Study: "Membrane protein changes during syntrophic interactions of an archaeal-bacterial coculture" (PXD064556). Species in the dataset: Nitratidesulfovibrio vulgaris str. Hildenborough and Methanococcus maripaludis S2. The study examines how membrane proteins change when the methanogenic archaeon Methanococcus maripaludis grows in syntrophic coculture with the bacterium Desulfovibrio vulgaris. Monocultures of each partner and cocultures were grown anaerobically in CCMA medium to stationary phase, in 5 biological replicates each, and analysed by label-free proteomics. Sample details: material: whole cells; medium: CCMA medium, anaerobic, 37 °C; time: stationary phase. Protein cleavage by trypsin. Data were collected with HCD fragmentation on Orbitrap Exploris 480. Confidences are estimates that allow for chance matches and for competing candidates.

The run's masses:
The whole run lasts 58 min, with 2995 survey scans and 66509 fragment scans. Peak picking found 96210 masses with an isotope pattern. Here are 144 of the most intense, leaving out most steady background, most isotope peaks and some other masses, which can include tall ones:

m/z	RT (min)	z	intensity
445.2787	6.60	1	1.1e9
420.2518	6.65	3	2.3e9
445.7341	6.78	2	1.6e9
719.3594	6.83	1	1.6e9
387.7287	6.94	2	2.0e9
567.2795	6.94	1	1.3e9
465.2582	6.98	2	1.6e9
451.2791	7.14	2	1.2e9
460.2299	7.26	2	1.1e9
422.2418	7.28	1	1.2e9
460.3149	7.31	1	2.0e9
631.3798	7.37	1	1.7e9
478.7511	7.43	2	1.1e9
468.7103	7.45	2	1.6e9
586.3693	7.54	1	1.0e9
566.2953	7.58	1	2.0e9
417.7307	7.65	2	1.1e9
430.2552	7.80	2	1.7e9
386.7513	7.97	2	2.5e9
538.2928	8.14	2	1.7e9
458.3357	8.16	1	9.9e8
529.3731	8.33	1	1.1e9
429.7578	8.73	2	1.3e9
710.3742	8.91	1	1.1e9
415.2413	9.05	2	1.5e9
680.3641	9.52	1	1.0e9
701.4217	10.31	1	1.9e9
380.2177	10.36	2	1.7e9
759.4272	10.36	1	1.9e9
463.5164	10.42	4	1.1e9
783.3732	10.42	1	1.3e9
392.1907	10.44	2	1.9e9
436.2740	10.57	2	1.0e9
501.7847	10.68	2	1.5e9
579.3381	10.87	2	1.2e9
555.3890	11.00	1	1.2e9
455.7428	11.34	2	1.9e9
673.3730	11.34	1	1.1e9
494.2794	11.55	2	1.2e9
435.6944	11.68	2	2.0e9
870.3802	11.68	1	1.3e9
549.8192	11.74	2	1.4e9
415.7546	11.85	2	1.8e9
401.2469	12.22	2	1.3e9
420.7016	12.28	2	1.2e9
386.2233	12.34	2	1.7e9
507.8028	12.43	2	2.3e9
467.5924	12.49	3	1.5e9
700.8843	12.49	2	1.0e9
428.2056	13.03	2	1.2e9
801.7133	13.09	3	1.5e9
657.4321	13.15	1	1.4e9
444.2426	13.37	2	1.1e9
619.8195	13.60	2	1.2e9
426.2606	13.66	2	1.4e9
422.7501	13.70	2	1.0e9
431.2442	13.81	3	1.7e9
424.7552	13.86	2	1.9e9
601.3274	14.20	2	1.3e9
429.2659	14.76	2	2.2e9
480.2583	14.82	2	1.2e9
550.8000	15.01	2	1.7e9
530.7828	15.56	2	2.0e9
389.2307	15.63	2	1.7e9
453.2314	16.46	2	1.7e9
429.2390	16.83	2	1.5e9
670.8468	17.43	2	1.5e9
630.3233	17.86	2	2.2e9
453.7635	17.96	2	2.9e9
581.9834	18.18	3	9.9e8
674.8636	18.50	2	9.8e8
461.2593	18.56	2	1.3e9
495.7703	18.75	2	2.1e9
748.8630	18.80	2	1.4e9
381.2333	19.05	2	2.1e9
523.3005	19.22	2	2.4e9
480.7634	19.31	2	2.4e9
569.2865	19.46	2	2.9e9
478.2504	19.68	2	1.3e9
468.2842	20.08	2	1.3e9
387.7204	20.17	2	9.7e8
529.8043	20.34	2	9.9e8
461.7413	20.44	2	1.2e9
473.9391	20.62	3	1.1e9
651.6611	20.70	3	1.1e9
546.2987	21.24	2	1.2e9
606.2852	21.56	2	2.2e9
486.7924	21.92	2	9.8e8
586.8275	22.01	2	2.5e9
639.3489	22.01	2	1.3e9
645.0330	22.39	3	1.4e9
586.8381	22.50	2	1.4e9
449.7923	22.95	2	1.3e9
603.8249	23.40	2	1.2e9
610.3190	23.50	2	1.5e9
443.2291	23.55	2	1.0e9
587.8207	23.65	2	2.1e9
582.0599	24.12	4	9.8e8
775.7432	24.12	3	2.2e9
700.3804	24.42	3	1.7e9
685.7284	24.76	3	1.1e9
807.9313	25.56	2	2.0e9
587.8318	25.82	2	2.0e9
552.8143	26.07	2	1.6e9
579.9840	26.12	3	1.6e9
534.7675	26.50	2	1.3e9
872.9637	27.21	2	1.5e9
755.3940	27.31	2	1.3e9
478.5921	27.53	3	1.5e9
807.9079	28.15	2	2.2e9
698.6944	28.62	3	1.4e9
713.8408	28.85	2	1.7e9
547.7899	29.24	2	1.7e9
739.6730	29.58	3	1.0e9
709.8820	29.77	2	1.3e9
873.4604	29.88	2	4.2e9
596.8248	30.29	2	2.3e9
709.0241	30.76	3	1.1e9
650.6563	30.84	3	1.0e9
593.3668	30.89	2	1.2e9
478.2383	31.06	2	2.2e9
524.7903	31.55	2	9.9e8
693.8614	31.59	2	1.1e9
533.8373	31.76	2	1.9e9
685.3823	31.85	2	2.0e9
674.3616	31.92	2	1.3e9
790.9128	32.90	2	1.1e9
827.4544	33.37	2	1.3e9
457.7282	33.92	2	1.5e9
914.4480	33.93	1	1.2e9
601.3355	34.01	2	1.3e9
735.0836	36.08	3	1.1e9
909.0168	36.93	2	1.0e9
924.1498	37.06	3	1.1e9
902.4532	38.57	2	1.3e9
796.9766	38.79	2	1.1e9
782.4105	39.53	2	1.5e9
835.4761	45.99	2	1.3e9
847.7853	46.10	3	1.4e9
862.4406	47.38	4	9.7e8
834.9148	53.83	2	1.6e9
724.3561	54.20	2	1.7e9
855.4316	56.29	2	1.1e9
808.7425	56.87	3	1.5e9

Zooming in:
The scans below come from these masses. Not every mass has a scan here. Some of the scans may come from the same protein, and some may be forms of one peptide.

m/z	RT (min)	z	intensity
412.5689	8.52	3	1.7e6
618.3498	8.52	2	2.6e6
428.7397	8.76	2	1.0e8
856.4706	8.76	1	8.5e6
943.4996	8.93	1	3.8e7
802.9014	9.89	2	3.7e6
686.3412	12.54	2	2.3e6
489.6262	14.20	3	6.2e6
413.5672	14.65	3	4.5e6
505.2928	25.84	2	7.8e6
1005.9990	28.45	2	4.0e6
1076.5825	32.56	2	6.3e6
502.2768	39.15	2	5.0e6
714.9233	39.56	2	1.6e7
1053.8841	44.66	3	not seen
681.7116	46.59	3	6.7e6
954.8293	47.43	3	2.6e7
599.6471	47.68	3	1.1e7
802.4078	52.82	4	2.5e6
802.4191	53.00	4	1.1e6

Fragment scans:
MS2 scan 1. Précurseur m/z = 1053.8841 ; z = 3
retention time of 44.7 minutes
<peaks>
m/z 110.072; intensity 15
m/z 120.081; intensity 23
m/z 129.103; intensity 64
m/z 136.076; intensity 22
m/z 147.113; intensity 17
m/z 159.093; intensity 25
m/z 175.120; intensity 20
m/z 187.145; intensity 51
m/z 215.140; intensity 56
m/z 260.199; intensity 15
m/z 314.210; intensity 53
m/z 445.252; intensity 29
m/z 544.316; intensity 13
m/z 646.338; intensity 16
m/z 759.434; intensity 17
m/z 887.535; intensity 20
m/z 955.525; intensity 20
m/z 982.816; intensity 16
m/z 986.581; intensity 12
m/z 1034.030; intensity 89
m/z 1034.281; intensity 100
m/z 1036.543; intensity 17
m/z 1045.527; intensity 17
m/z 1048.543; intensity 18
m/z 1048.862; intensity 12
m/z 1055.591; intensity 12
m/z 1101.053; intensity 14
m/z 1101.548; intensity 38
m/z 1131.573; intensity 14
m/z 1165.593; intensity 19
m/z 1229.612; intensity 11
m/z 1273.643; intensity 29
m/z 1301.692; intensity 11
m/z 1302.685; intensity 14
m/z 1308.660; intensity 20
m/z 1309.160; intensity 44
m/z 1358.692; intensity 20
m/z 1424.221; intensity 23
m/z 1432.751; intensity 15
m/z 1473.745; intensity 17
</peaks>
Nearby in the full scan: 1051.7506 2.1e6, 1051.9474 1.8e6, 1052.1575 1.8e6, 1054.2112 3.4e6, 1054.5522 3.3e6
Peak annotations: 147.113 [y1 +K], 260.199 [y2 +L], 646.338 [y5 +QEE], 759.434 [y6 +L], 887.535 [y7 +K], 986.581 [y8 +V], 1301.692 [y11 +DEA], 1432.751 [y12 +M], 1101.053 [y18^2], 1229.612 [y20^2 +EK], 1308.660 [y22^2 +AS], 215.140 [b2 +TI], 314.210 [b3 +V], 445.252 [b4 +M], 544.316 [b5 +V], 129.103 [y1-18], 187.145 [a2], 159.093 [immonium W], 1302.685 [y11 M+1], 1309.160 [y22^2 M+1]
Match: TIVMVASEKPIEQDWMDEAVKLQEELK, very likely, 90%
Protein: Methanogenesis marker protein 17 (MMP0656, Q6LZH2, Methanococcus maripaludis)

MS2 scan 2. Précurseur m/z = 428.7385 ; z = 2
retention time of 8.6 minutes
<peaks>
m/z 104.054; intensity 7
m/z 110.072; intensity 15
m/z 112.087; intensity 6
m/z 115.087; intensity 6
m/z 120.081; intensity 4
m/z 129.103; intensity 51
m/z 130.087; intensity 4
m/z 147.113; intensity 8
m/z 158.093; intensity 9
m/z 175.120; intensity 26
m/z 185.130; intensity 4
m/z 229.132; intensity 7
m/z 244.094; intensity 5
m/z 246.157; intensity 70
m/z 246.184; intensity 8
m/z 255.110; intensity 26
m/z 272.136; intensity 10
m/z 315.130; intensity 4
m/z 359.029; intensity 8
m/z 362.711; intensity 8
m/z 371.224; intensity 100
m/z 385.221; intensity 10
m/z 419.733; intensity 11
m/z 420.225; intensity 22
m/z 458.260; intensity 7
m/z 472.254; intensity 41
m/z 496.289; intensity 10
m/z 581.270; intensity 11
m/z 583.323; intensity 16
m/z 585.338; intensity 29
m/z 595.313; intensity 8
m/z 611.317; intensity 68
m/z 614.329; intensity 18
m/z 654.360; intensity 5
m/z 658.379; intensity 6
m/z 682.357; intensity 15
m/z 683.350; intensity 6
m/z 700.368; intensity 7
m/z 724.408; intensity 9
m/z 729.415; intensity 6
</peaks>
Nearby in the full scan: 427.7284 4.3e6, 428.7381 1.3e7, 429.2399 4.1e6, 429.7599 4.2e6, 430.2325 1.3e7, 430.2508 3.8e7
Peak annotations: 175.120 [y1 +R], 246.157 [y2 +A], 472.254 [y4 +PE], 585.338 [y5 +L], 371.224 [y6^2 +R], 272.136 [b2 +DR], 385.221 [b3 +L], 611.317 [b5 +PE], 682.357 [b6 +A], 158.093 [y1-17], 229.132 [y2-17], 724.408 [y6-17], 362.711 [y6-17^2], 255.110 [b2-17], 583.323 [a5], 654.360 [a6], 419.733 [precursor-18^2], 420.225 [precursor-17^2], 496.289 [internal RLPE], 112.087 [immonium R-17]
Match: DRLPEAR, near certain, 98%
Protein: phosphoglycolate phosphatase (DVU_1371, Q72CB2, Nitratidesulfovibrio vulgaris)

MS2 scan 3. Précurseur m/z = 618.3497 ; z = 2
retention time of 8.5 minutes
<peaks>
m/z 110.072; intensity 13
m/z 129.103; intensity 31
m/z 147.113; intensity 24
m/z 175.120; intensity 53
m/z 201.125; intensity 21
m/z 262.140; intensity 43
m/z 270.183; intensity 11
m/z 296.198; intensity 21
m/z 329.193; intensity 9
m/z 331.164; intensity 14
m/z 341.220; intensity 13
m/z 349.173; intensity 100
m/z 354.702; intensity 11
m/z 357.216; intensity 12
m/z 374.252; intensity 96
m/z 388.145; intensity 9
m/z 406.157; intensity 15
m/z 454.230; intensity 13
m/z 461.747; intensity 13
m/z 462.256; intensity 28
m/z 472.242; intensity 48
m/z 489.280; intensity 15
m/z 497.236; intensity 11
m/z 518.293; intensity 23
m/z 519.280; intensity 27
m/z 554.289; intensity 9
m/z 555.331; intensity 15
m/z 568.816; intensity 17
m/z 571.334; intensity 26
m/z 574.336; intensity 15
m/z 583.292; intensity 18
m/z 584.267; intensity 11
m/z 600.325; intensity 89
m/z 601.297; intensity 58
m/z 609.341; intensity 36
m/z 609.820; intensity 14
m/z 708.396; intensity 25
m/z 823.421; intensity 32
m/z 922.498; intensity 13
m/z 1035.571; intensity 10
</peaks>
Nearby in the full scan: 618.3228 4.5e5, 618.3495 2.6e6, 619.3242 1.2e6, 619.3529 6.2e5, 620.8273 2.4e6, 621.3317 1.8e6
Peak annotations: 175.120 [y1 +R], 329.193 [y3 +PG], 571.334 [y6 +GGK], 708.396 [y7 +H], 354.702 [y7^2], 823.421 [y8 +D], 922.498 [y9 +V], 461.747 [y9^2], 1035.571 [y10 +L], 518.293 [y10^2], 568.816 [y11^2 +T], 201.125 [b2 +VT], 296.198 [b3-18], 609.341 [precursor-18^2], 110.072 [immonium H]
Match: VTLVDHGGKPGR, near certain, 99%
Protein: HI0933 family protein (DVU_2234, Q729W3, Nitratidesulfovibrio vulgaris)

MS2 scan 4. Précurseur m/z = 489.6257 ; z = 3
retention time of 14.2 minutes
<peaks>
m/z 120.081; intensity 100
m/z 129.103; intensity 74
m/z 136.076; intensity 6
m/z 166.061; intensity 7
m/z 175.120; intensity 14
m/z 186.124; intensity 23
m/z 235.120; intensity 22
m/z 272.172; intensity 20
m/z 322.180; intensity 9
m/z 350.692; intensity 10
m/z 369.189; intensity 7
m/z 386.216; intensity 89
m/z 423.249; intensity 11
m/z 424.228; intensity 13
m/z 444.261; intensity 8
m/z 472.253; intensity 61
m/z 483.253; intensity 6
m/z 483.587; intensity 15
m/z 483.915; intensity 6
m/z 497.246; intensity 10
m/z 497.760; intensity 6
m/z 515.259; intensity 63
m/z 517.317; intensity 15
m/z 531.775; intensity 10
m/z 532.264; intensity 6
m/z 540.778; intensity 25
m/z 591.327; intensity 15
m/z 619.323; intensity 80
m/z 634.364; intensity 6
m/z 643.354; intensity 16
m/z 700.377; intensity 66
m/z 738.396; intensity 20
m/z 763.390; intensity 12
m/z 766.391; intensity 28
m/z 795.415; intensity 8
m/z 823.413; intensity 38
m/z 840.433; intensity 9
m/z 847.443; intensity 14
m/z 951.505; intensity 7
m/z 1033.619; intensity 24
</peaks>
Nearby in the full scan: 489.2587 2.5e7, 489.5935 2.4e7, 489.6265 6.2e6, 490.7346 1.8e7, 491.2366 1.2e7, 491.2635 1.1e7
Peak annotations: 175.120 [y1 +R], 1033.619 [y9], 517.317 [y9^2], 634.364 [y11^2 +PH], 423.249 [y11^3]
Match: AKPHPEGLHVILR, very likely, 90%
Protein: phosphoglycolate phosphatase (DVU_1371, Q72CB2, Nitratidesulfovibrio vulgaris)
Further peaks fit a co-eluting peptide: RVSEFFGKEPNR/3 at m/z 489.26, with 386.216 [y3], 472.253 [b4], 515.259 [y4], 619.323 [b5], 643.354 [y5], 700.377 [y6], 766.391 [b6], 823.413 [b7], 847.443 [y7], 951.505 [b8]

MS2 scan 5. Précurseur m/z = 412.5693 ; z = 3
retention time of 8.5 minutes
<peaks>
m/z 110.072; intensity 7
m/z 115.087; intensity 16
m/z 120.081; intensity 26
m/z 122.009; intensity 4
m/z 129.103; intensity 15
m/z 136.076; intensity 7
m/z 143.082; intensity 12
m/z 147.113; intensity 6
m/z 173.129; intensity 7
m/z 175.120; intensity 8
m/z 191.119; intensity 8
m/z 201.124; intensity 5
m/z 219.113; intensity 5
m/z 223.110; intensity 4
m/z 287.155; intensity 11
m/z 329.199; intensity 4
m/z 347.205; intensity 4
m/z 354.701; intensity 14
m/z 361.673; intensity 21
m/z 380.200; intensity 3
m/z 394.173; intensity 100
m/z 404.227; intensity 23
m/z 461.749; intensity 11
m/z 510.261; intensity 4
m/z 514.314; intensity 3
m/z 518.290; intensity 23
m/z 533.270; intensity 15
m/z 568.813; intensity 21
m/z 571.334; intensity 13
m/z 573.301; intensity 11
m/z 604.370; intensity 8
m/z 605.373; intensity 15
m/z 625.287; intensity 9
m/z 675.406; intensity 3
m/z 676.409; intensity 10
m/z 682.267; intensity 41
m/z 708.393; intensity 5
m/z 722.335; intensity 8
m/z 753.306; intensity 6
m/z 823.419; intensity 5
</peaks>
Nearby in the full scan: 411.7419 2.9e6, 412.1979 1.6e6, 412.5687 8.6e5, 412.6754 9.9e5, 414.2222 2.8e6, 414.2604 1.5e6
The same neutral mass as scan 3, in a different charge state and at about the same time. The peaks in common include that scan's y3, y6, y7, y7^2, y8, y9^2, y10^2 and y11^2.
Peak annotations: 175.120 [y1 +R], 329.199 [y3 +PG], 514.314 [y5 +GK], 571.334 [y6 +G], 708.393 [y7 +H], 354.701 [y7^2], 823.419 [y8 +D], 461.749 [y9^2 +V], 518.290 [y10^2 +L], 568.813 [y11^2 +T], 201.124 [b2 +VT], 173.129 [a2], 110.072 [immonium H]
Match: VTLVDHGGKPGR, near certain, 99%
Protein: HI0933 family protein (DVU_2234, Q729W3, Nitratidesulfovibrio vulgaris)

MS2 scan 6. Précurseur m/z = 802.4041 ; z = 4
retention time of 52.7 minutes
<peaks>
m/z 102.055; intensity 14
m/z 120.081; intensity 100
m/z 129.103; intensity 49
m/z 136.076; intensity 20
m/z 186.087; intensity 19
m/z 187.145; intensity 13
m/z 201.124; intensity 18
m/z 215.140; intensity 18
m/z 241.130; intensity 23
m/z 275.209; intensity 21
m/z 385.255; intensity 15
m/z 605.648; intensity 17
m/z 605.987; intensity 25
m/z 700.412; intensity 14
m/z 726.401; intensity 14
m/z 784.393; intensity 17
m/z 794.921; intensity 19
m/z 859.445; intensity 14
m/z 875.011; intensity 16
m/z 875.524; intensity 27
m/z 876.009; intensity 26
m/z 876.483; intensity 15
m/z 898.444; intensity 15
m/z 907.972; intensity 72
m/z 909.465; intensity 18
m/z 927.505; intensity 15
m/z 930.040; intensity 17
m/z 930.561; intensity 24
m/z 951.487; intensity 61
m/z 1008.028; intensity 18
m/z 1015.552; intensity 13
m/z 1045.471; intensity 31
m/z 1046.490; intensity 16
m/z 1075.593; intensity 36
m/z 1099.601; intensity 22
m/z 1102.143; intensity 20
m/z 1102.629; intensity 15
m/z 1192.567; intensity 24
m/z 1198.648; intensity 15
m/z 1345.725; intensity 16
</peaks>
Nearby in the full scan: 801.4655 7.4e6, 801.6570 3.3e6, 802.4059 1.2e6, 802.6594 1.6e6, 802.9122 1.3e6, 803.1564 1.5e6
Peak annotations: 275.209 [y2 +KK], 927.505 [y8], 1099.601 [y10 +TA], 1198.648 [y11 +V], 1345.725 [y12 +F], 794.921 [y14^2 +GW], 859.445 [y15^2 +E], 907.972 [y16^2 +P], 605.648 [y16^3], 951.487 [y17^2 +S], 1008.028 [y18^2 +I], 186.087 [b3 +AGG], 1045.471 [b12], 1192.567 [b13 +F], 129.103 [y1-18], 201.124 [internal IS], 102.055 [immonium E], 120.081 [immonium F], 605.987 [y16^3 M+1]
Match: AGGMPTPAGTGFFISPEGWFVTAAHVVMDKK, very likely, 90%
Protein: Chymotrypsin serine protease, family S1 (dop, Q6LZ44, Methanococcus maripaludis)

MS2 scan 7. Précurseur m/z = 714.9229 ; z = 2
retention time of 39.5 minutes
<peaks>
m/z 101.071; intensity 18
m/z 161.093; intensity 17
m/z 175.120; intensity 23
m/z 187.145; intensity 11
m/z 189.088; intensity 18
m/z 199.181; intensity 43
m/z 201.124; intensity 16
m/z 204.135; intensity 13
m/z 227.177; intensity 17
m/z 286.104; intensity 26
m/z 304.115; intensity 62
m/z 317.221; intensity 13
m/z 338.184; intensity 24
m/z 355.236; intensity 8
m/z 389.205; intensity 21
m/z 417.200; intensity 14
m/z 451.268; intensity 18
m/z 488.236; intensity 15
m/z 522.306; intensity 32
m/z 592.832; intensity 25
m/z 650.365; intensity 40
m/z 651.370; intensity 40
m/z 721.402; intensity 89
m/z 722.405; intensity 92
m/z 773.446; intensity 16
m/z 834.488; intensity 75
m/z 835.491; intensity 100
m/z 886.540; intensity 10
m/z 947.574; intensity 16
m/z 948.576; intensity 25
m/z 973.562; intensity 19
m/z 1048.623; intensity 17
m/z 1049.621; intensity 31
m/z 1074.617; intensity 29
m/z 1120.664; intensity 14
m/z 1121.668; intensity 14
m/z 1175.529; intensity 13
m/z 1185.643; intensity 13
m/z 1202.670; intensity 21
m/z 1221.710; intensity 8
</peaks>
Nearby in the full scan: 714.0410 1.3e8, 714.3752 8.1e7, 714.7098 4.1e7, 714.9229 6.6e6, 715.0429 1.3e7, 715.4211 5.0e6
Peak annotations: 204.135 [y2 +GK], 317.221 [y3 +L], 773.446 [y7], 973.562 [y9 +SL], 1074.617 [y10 +T], 1202.670 [y11 +Q], 227.177 [b2 +II], 355.236 [b3 +Q], 1185.643 [y11-17], 592.832 [y11-18^2], 199.181 [a2], 101.071 [immonium Q]
Match: IIQTSLEDLVLGK, near certain, 99%
Protein: Methanogenesis marker protein 17 (MMP0656, Q6LZH2, Methanococcus maripaludis)
Further peaks fit a co-eluting peptide: TSDIAGDGTTTATILAQAIYR/3 at m/z 713.71, with 175.120 [y1], 189.088 [b2], 304.115 [b3], 338.184 [y2], 417.200 [b4], 451.268 [y3], 488.236 [b5], 522.306 [y4], 650.365 [y5], 721.402 [y6], 834.488 [y7], 947.574 [y8], 1048.623 [y9]

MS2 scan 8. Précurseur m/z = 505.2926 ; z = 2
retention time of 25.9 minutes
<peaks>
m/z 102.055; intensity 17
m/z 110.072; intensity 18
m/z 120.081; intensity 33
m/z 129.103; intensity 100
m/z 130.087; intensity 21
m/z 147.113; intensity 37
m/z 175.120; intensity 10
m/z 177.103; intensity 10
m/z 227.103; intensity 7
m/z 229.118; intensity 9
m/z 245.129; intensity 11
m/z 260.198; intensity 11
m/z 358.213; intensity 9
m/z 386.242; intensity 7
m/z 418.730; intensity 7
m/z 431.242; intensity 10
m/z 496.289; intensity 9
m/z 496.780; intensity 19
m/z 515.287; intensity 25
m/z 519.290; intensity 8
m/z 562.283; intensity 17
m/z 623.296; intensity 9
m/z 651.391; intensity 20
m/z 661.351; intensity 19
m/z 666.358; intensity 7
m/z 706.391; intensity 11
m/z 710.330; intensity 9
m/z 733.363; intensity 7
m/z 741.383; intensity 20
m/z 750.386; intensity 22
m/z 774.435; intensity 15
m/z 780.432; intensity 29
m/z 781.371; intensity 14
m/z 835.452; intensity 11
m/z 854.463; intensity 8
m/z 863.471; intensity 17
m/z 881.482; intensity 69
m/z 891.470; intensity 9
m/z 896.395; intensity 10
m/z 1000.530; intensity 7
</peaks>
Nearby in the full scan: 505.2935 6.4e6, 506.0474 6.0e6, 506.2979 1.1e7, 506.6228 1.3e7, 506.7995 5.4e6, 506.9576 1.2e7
Peak annotations: 147.113 [y1 +K], 260.198 [y2 +I], 651.391 [y5 +FPF], 780.432 [y6 +E], 881.482 [y7 +T], 750.386 [b6], 863.471 [b7 +I], 129.103 [y1-18], 130.087 [y1-17], 733.363 [b6-17], 496.289 [precursor-18^2], 496.780 [precursor-17^2], 245.129 [internal FP], 358.213 [internal PFI], 102.055 [immonium E], 120.081 [immonium F]
Match: KTEFPFIK, near certain, 99%
Protein: Chymotrypsin serine protease, family S1 (dop, Q6LZ44, Methanococcus maripaludis)
Further peaks fit a co-eluting peptide: KSGLEPELVMHFK/3 at m/z 505.61, with 386.242 [b4], 431.242 [y3], 515.287 [b5], 562.283 [y4], 661.351 [y5], 741.383 [b7], 774.435 [y6], 854.463 [b8], 1000.530 [y8]

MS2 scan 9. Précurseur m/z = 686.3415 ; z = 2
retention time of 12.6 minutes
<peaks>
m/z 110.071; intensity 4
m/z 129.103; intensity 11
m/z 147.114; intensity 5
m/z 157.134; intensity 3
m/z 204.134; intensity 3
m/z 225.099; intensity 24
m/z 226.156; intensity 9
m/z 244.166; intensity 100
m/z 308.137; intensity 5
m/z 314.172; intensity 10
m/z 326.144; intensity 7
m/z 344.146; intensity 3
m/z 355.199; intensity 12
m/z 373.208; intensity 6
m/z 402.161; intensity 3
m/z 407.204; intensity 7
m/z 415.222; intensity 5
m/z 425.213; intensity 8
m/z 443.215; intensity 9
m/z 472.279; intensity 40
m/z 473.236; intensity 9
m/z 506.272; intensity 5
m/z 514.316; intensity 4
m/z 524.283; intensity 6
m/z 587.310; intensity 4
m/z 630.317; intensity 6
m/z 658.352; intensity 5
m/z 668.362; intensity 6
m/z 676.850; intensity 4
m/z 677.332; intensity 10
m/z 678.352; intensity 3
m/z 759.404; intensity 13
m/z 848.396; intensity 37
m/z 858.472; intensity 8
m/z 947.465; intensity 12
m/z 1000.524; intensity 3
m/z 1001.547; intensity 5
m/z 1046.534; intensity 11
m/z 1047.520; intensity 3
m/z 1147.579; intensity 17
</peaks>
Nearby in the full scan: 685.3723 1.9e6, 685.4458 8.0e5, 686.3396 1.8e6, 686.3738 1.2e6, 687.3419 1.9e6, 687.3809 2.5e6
Peak annotations: 848.396 [y8], 947.465 [y9 +V], 1046.534 [y10 +V], 1147.579 [y11 +T], 225.099 [b2 +SH], 326.144 [b3 +T], 425.213 [b4 +V], 524.283 [b5 +V], 308.137 [b3-18], 407.204 [b4-18], 506.272 [b5-18], 677.332 [precursor-18^2], 355.199 [internal VPTG], 110.071 [immonium H]
Match: SHTVVPTGTEGMR, very likely, 90%
Protein: HI0933 family protein (DVU_2234, Q729W3, Nitratidesulfovibrio vulgaris)

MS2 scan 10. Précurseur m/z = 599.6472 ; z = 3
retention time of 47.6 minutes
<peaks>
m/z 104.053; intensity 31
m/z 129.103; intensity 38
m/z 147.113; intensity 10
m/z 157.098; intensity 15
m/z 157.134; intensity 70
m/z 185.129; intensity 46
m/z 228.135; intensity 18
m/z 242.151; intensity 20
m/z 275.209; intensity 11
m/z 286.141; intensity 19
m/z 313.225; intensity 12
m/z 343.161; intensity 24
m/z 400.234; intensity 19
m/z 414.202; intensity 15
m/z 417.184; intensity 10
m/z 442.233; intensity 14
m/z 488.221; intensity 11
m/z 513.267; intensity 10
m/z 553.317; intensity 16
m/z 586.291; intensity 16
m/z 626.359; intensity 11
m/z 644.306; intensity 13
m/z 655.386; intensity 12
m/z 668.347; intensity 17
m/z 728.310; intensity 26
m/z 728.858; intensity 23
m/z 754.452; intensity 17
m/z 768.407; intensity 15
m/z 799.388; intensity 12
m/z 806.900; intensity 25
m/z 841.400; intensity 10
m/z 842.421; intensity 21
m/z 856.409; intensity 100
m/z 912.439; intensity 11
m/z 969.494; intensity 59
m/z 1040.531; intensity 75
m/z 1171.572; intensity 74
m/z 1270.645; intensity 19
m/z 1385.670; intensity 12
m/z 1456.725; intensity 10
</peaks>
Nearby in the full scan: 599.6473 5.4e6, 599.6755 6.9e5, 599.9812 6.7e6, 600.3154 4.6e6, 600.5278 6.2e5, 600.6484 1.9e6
Peak annotations: none made
Match: no peptide assigned

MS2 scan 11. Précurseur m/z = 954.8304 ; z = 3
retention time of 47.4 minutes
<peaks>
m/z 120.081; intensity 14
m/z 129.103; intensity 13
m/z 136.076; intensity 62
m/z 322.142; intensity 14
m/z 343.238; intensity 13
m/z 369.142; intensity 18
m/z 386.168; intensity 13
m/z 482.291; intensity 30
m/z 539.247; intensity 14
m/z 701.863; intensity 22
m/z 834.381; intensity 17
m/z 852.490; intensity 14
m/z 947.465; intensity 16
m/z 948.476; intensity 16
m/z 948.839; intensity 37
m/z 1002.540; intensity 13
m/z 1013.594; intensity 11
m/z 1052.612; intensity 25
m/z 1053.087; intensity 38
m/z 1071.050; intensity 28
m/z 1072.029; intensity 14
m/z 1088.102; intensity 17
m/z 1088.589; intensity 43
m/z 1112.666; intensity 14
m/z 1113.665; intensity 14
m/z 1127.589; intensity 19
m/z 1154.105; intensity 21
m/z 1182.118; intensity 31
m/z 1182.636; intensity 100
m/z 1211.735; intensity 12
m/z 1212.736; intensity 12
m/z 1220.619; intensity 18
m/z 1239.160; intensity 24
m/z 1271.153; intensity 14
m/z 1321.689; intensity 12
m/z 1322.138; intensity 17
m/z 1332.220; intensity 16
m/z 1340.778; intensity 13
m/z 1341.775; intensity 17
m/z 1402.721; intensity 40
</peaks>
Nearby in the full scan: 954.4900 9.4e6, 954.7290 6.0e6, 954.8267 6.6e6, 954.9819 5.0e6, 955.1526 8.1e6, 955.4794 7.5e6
Peak annotations: none made
Match: no confident match

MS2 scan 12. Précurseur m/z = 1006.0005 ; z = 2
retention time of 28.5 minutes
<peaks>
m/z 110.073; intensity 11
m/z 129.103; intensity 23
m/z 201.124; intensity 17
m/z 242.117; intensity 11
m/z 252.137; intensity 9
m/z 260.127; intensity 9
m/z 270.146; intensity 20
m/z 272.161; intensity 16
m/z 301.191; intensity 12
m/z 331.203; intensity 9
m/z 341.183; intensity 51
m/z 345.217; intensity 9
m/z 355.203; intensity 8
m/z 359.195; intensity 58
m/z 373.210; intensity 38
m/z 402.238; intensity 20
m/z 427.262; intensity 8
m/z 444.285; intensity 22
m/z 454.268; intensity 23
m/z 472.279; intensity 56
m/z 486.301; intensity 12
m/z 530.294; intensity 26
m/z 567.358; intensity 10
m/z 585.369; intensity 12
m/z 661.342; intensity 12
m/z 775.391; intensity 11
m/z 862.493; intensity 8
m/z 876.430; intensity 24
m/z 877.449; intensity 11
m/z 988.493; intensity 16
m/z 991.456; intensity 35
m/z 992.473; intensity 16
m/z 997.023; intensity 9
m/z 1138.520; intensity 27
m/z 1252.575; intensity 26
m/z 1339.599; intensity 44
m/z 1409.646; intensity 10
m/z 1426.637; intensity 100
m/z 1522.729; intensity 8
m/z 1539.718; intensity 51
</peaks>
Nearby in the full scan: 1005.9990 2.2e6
Peak annotations: 301.191 [y3 +GPK], 402.238 [y4 +T], 530.294 [y6 +GA], 661.342 [y7 +M], 775.391 [y8 +N], 876.430 [y9 +T], 991.456 [y10 +D], 1138.520 [y11 +F], 1252.575 [y12 +N], 1339.599 [y13 +S], 1426.637 [y14 +S], 1539.718 [y15 +I], 201.124 [b2 +VT], 359.195 [b4 +SA], 472.279 [b5 +I], 585.369 [b6 +I], 129.103 [y1-18], 270.146 [b3-18], 341.183 [b4-18], 454.268 [b5-18], 567.358 [b6-18], 444.285 [a5], 242.117 [internal TSA-18], 260.127 [internal TSA], 272.161 [internal SAI], 373.210 [internal TSAI]
Match: VTSAIISSNFDTNMGATGPK, very likely, 95%
Protein: Chymotrypsin serine protease, family S1 (dop, Q6LZ44, Methanococcus maripaludis)

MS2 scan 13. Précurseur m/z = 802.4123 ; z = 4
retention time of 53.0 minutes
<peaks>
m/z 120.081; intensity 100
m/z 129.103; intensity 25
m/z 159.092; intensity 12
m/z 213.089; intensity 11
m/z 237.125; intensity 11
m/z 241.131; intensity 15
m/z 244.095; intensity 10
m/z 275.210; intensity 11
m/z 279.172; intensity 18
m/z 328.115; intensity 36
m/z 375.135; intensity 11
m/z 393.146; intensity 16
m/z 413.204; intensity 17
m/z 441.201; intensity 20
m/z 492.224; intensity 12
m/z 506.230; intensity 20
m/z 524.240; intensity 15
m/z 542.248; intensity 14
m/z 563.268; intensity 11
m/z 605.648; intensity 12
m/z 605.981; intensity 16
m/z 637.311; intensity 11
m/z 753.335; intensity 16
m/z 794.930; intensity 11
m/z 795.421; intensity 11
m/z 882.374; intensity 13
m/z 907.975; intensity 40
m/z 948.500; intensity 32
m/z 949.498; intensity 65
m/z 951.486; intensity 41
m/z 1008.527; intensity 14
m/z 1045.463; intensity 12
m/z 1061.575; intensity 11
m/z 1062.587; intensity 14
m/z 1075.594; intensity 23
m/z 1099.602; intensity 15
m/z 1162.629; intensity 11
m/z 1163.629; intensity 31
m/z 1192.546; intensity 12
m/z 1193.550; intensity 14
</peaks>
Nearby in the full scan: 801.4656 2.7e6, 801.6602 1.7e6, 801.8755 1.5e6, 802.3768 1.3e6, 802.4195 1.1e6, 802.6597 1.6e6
Same precursor as scan 6 and at about the same time. Recurring here: scan 6's b12, b13, y2, y10, y14^2, y16^2, y16^3 and y17^2.
Peak annotations: 275.210 [y2 +KK], 1099.602 [y10], 794.930 [y14^2], 907.975 [y16^2 +PE], 605.648 [y16^3], 951.486 [y17^2 +S], 1045.463 [b12], 1192.546 [b13 +F], 129.103 [y1-18], 120.081 [immonium F], 159.092 [immonium W], 605.981 [y16^3 M+1], 1193.550 [b13 M+1]
Match: AGGMPTPAGTGFFISPEGWFVTAAHVVMDKK, toss-up, 60%; none of these, toss-up, 40%
Protein: Chymotrypsin serine protease, family S1 (dop, Q6LZ44, Methanococcus maripaludis), if the peptide is right

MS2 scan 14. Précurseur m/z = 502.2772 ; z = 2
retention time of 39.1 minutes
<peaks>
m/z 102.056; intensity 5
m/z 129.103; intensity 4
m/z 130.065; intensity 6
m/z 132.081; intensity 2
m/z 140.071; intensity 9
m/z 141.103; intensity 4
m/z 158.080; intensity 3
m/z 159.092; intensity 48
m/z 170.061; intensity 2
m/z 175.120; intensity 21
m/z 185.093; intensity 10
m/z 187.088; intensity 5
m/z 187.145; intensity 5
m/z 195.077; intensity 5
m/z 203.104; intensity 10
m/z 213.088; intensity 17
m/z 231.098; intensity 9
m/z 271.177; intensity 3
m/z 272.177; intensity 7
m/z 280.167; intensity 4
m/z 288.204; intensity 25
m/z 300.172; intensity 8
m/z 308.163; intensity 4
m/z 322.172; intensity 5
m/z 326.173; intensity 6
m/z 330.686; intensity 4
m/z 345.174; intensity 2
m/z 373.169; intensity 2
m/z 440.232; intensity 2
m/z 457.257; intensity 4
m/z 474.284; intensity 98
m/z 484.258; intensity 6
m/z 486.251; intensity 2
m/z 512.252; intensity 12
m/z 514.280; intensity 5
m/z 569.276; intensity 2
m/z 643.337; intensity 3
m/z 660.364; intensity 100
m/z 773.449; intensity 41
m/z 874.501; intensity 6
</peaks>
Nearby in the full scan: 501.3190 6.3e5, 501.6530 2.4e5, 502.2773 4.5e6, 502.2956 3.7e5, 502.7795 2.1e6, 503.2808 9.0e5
Peak annotations: 175.120 [y1 +R], 288.204 [y2 +L], 474.284 [y3 +W], 660.364 [y4 +W], 330.686 [y4^2], 773.449 [y5 +L], 874.501 [y6 +T], 231.098 [b2 +ET], 271.177 [y2-17], 457.257 [y3-17], 643.337 [y4-17], 322.172 [y4-17^2], 213.088 [b2-18], 326.173 [b3-18], 512.252 [b4-18], 102.056 [a1], 203.104 [a2], 272.177 [internal LW-28], 300.172 [internal LW], 345.174 [internal WW-28], 373.169 [internal WW], 486.251 [internal LWW], 159.092 [immonium W]
Match: ETLWWLR, near certain, 99%
Protein: phosphoglycolate phosphatase (DVU_1371, Q72CB2, Nitratidesulfovibrio vulgaris)

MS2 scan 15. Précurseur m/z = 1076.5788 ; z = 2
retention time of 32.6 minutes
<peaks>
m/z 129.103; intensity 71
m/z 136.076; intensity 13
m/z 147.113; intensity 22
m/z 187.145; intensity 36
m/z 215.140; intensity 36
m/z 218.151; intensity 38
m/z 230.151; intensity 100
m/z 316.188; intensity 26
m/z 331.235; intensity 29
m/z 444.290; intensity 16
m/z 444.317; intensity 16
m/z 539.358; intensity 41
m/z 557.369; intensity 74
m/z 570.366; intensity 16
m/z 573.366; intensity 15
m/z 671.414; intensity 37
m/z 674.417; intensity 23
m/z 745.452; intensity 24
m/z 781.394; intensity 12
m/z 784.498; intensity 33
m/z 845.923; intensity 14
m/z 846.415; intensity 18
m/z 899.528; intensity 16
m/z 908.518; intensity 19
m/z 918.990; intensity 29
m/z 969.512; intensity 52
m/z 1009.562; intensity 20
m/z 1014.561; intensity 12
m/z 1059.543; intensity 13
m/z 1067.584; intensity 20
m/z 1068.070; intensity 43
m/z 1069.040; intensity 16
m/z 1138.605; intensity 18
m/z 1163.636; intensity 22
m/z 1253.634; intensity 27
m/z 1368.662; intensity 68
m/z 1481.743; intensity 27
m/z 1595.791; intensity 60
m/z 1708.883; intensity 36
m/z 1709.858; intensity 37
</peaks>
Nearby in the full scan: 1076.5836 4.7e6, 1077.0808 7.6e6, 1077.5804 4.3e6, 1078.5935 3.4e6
Peak annotations: 147.113 [y1 +K], 218.151 [y2 +A], 331.235 [y3 +L], 444.317 [y4 +L], 573.366 [y5 +E], 674.417 [y6 +T], 745.452 [y7 +A], 908.518 [y8 +Y], 1009.562 [y9 +T], 1138.605 [y10 +E], 1253.634 [y11 +D], 1368.662 [y12 +D], 1481.743 [y13 +I], 1595.791 [y14 +N], 1708.883 [y15 +L], 918.990 [y16^2 +K], 969.512 [y17^2 +T], 215.140 [b2 +TI], 316.188 [b3 +T], 444.290 [b4 +K], 557.369 [b5 +L], 671.414 [b6 +N], 784.498 [b7 +I], 899.528 [b8 +D], 1014.561 [b9 +D], 129.103 [y1-18], 539.358 [b5-18], 781.394 [b14-18^2], 845.923 [b15-18^2], 846.415 [b15-17^2], 187.145 [a2], 1067.584 [precursor-18^2], 1068.070 [precursor-17^2], 230.151 [internal TK], 136.076 [immonium Y]
Match: TITKLNIDDETYATELLAK, near certain, 99%
Protein: Methanogenesis marker protein 17 (MMP0656, Q6LZH2, Methanococcus maripaludis)

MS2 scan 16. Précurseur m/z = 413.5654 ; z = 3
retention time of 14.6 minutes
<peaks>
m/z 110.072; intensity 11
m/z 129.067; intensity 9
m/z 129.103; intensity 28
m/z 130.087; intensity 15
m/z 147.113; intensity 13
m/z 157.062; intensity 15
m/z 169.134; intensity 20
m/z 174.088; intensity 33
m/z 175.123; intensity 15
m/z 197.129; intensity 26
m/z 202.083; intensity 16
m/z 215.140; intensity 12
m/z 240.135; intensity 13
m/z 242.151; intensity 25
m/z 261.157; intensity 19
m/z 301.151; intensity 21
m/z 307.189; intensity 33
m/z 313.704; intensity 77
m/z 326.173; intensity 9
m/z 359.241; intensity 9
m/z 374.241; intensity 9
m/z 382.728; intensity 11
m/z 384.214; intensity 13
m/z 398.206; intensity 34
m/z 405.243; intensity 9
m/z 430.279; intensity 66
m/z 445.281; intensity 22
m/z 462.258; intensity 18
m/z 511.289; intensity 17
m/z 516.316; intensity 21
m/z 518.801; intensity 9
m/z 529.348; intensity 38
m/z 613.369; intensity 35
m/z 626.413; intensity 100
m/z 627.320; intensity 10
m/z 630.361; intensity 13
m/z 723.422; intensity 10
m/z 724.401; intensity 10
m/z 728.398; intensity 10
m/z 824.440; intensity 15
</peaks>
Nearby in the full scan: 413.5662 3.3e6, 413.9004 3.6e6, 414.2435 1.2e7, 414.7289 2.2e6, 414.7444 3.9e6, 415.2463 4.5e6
Peak annotations: 175.123 [y1 +R], 516.316 [y4 +ELV], 630.361 [y5 +N], 384.214 [y6^2 +H], 824.440 [y7 +G], 462.258 [y8^2 +V], 518.801 [y9^2 +I], 110.072 [immonium H]
Match: TTIVGHNELVR, very likely, 90%
Protein: Uncharacterized protein (DVU_1661, Q72BH5, Nitratidesulfovibrio vulgaris)
Further peaks fit a co-eluting peptide: KGDPIDPAAINK/3 at m/z 413.56, with 147.113 [y1], 261.157 [y2], 301.151 [b3], 374.241 [y3], 398.206 [b4], 445.281 [y4], 511.289 [b5], 613.369 [y6], 728.398 [y7]

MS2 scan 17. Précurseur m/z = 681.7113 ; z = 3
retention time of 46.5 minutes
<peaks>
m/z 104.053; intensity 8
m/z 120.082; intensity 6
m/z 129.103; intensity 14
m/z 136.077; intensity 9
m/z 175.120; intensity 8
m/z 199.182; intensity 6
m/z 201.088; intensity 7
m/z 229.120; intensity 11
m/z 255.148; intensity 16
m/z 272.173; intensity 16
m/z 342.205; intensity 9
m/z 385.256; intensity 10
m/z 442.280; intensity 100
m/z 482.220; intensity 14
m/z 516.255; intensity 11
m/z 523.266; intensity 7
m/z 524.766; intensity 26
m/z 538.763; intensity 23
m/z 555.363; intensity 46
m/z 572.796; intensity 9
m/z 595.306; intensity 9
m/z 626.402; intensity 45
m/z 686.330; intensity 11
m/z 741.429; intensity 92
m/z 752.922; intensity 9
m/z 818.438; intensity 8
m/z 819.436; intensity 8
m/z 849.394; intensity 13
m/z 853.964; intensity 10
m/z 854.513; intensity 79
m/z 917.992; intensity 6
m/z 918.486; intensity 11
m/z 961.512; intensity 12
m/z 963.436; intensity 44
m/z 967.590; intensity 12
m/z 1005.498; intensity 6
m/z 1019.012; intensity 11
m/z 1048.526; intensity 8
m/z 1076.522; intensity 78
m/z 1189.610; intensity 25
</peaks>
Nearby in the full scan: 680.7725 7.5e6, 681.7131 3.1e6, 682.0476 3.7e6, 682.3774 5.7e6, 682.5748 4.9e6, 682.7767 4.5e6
Peak annotations: 175.120 [y1 +R], 272.173 [y2 +P], 385.256 [y3 +L], 442.280 [y4 +G], 555.363 [y5 +L], 626.402 [y6 +A], 741.429 [y7 +D], 854.513 [y8 +L], 967.590 [y9 +L], 523.266 [b5], 686.330 [b6 +Y], 849.394 [b7 +Y], 963.436 [b8 +N], 482.220 [b8^2], 1076.522 [b9 +L], 538.763 [b9^2], 1189.610 [b10 +L], 595.306 [b10^2], 255.148 [y2-17], 1048.526 [a9], 229.120 [internal LD], 342.205 [internal LLD], 136.077 [immonium Y]
Match: ASNIHYYNLLLDALGLPR, near certain, 99%
Protein: phosphoglycolate phosphatase (DVU_1371, Q72CB2, Nitratidesulfovibrio vulgaris)

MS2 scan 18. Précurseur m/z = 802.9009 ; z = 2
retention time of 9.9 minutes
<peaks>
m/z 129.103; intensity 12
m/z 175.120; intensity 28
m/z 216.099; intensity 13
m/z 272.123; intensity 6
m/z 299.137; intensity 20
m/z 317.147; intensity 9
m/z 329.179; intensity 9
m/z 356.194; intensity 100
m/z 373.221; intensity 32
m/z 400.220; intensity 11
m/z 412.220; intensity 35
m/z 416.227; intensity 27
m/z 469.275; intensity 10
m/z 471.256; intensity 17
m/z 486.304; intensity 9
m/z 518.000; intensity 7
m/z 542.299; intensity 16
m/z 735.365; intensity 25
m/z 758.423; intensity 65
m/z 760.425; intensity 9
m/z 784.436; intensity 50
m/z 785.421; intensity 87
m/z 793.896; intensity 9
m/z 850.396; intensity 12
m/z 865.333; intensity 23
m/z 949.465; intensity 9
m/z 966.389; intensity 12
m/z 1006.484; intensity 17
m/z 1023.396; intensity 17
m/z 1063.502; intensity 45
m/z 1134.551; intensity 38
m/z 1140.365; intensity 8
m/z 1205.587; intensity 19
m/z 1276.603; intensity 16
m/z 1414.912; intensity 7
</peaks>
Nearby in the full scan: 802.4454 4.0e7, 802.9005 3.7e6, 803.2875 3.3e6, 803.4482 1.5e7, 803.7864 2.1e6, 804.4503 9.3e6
Peak annotations: 175.120 [y1 +R], 735.365 [y7], 850.396 [y8 +D], 949.465 [y9 +V], 1006.484 [y10 +G], 1063.502 [y11 +G], 1134.551 [y12 +A], 1205.587 [y13 +A], 1276.603 [y14 +A], 329.179 [b3 +KAE], 400.220 [b4 +A], 471.256 [b5 +A], 542.299 [b6 +A], 793.896 [precursor-18^2]
Match: KAEAAAGGVDTGEVSSR, near certain, 99%
Protein: HI0933 family protein (DVU_2234, Q729W3, Nitratidesulfovibrio vulgaris)

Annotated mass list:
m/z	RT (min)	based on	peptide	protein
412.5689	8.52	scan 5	VTLVDHGGKPGR	HI0933 family protein (Q729W3)
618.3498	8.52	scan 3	VTLVDHGGKPGR	HI0933 family protein (Q729W3)
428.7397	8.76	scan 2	DRLPEAR	phosphoglycolate phosphatase (Q72CB2)
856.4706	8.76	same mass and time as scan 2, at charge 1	DRLPEAR	phosphoglycolate phosphatase (Q72CB2)
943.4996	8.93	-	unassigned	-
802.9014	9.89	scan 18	KAEAAAGGVDTGEVSSR	HI0933 family protein (Q729W3)
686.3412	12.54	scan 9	SHTVVPTGTEGMR	HI0933 family protein (Q729W3)
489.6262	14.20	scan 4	AKPHPEGLHVILR	phosphoglycolate phosphatase (Q72CB2)
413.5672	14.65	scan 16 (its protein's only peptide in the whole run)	TTIVGHNELVR	Uncharacterized protein (Q72BH5) (rests on one peptide)
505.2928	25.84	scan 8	KTEFPFIK	dop
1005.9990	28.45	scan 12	VTSAIISSNFDTNMGATGPK	dop
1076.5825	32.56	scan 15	TITKLNIDDETYATELLAK	Methanogenesis marker protein 17 (Q6LZH2)
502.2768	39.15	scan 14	ETLWWLR	phosphoglycolate phosphatase (Q72CB2)
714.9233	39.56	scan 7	IIQTSLEDLVLGK	Methanogenesis marker protein 17 (Q6LZH2)
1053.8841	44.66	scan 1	TIVMVASEKPIEQDWMDEAVKLQEELK	Methanogenesis marker protein 17 (Q6LZH2)
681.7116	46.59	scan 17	ASNIHYYNLLLDALGLPR	phosphoglycolate phosphatase (Q72CB2)
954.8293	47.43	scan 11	unassigned	-
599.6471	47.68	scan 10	unassigned	-
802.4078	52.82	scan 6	AGGMPTPAGTGFFISPEGWFVTAAHVVMDKK	dop
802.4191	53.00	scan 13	AGGMPTPAGTGFFISPEGWFVTAAHVVMDKK (uncertain)	dop, if the peptide is right

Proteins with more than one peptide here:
- Scans 1, 7 and 15: 3 peptides of Methanogenesis marker protein 17 (MMP0656, Q6LZH2, Methanococcus maripaludis). These scans cover residues 20-32, 79-97 and 154-180 of its 183 residues.
- Scans 2, 4, 14 and 17: 4 peptides of phosphoglycolate phosphatase (DVU_1371, Q72CB2, Nitratidesulfovibrio vulgaris). These scans cover residues 32-49, 77-83, 104-110 and 150-162 of its 224 residues.
- Scans 3, 5, 9 and 18: 3 peptides of HI0933 family protein (DVU_2234, Q729W3, Nitratidesulfovibrio vulgaris). These scans cover residues 30-41 and 318-347 of its 389 residues.
- Scans 6, 8 and 12: 3 peptides of Chymotrypsin serine protease, family S1 (dop, Q6LZ44, Methanococcus maripaludis). These scans cover residues 23-53, 111-118 and 157-176 of its 258 residues. Scan 13 may belong here too.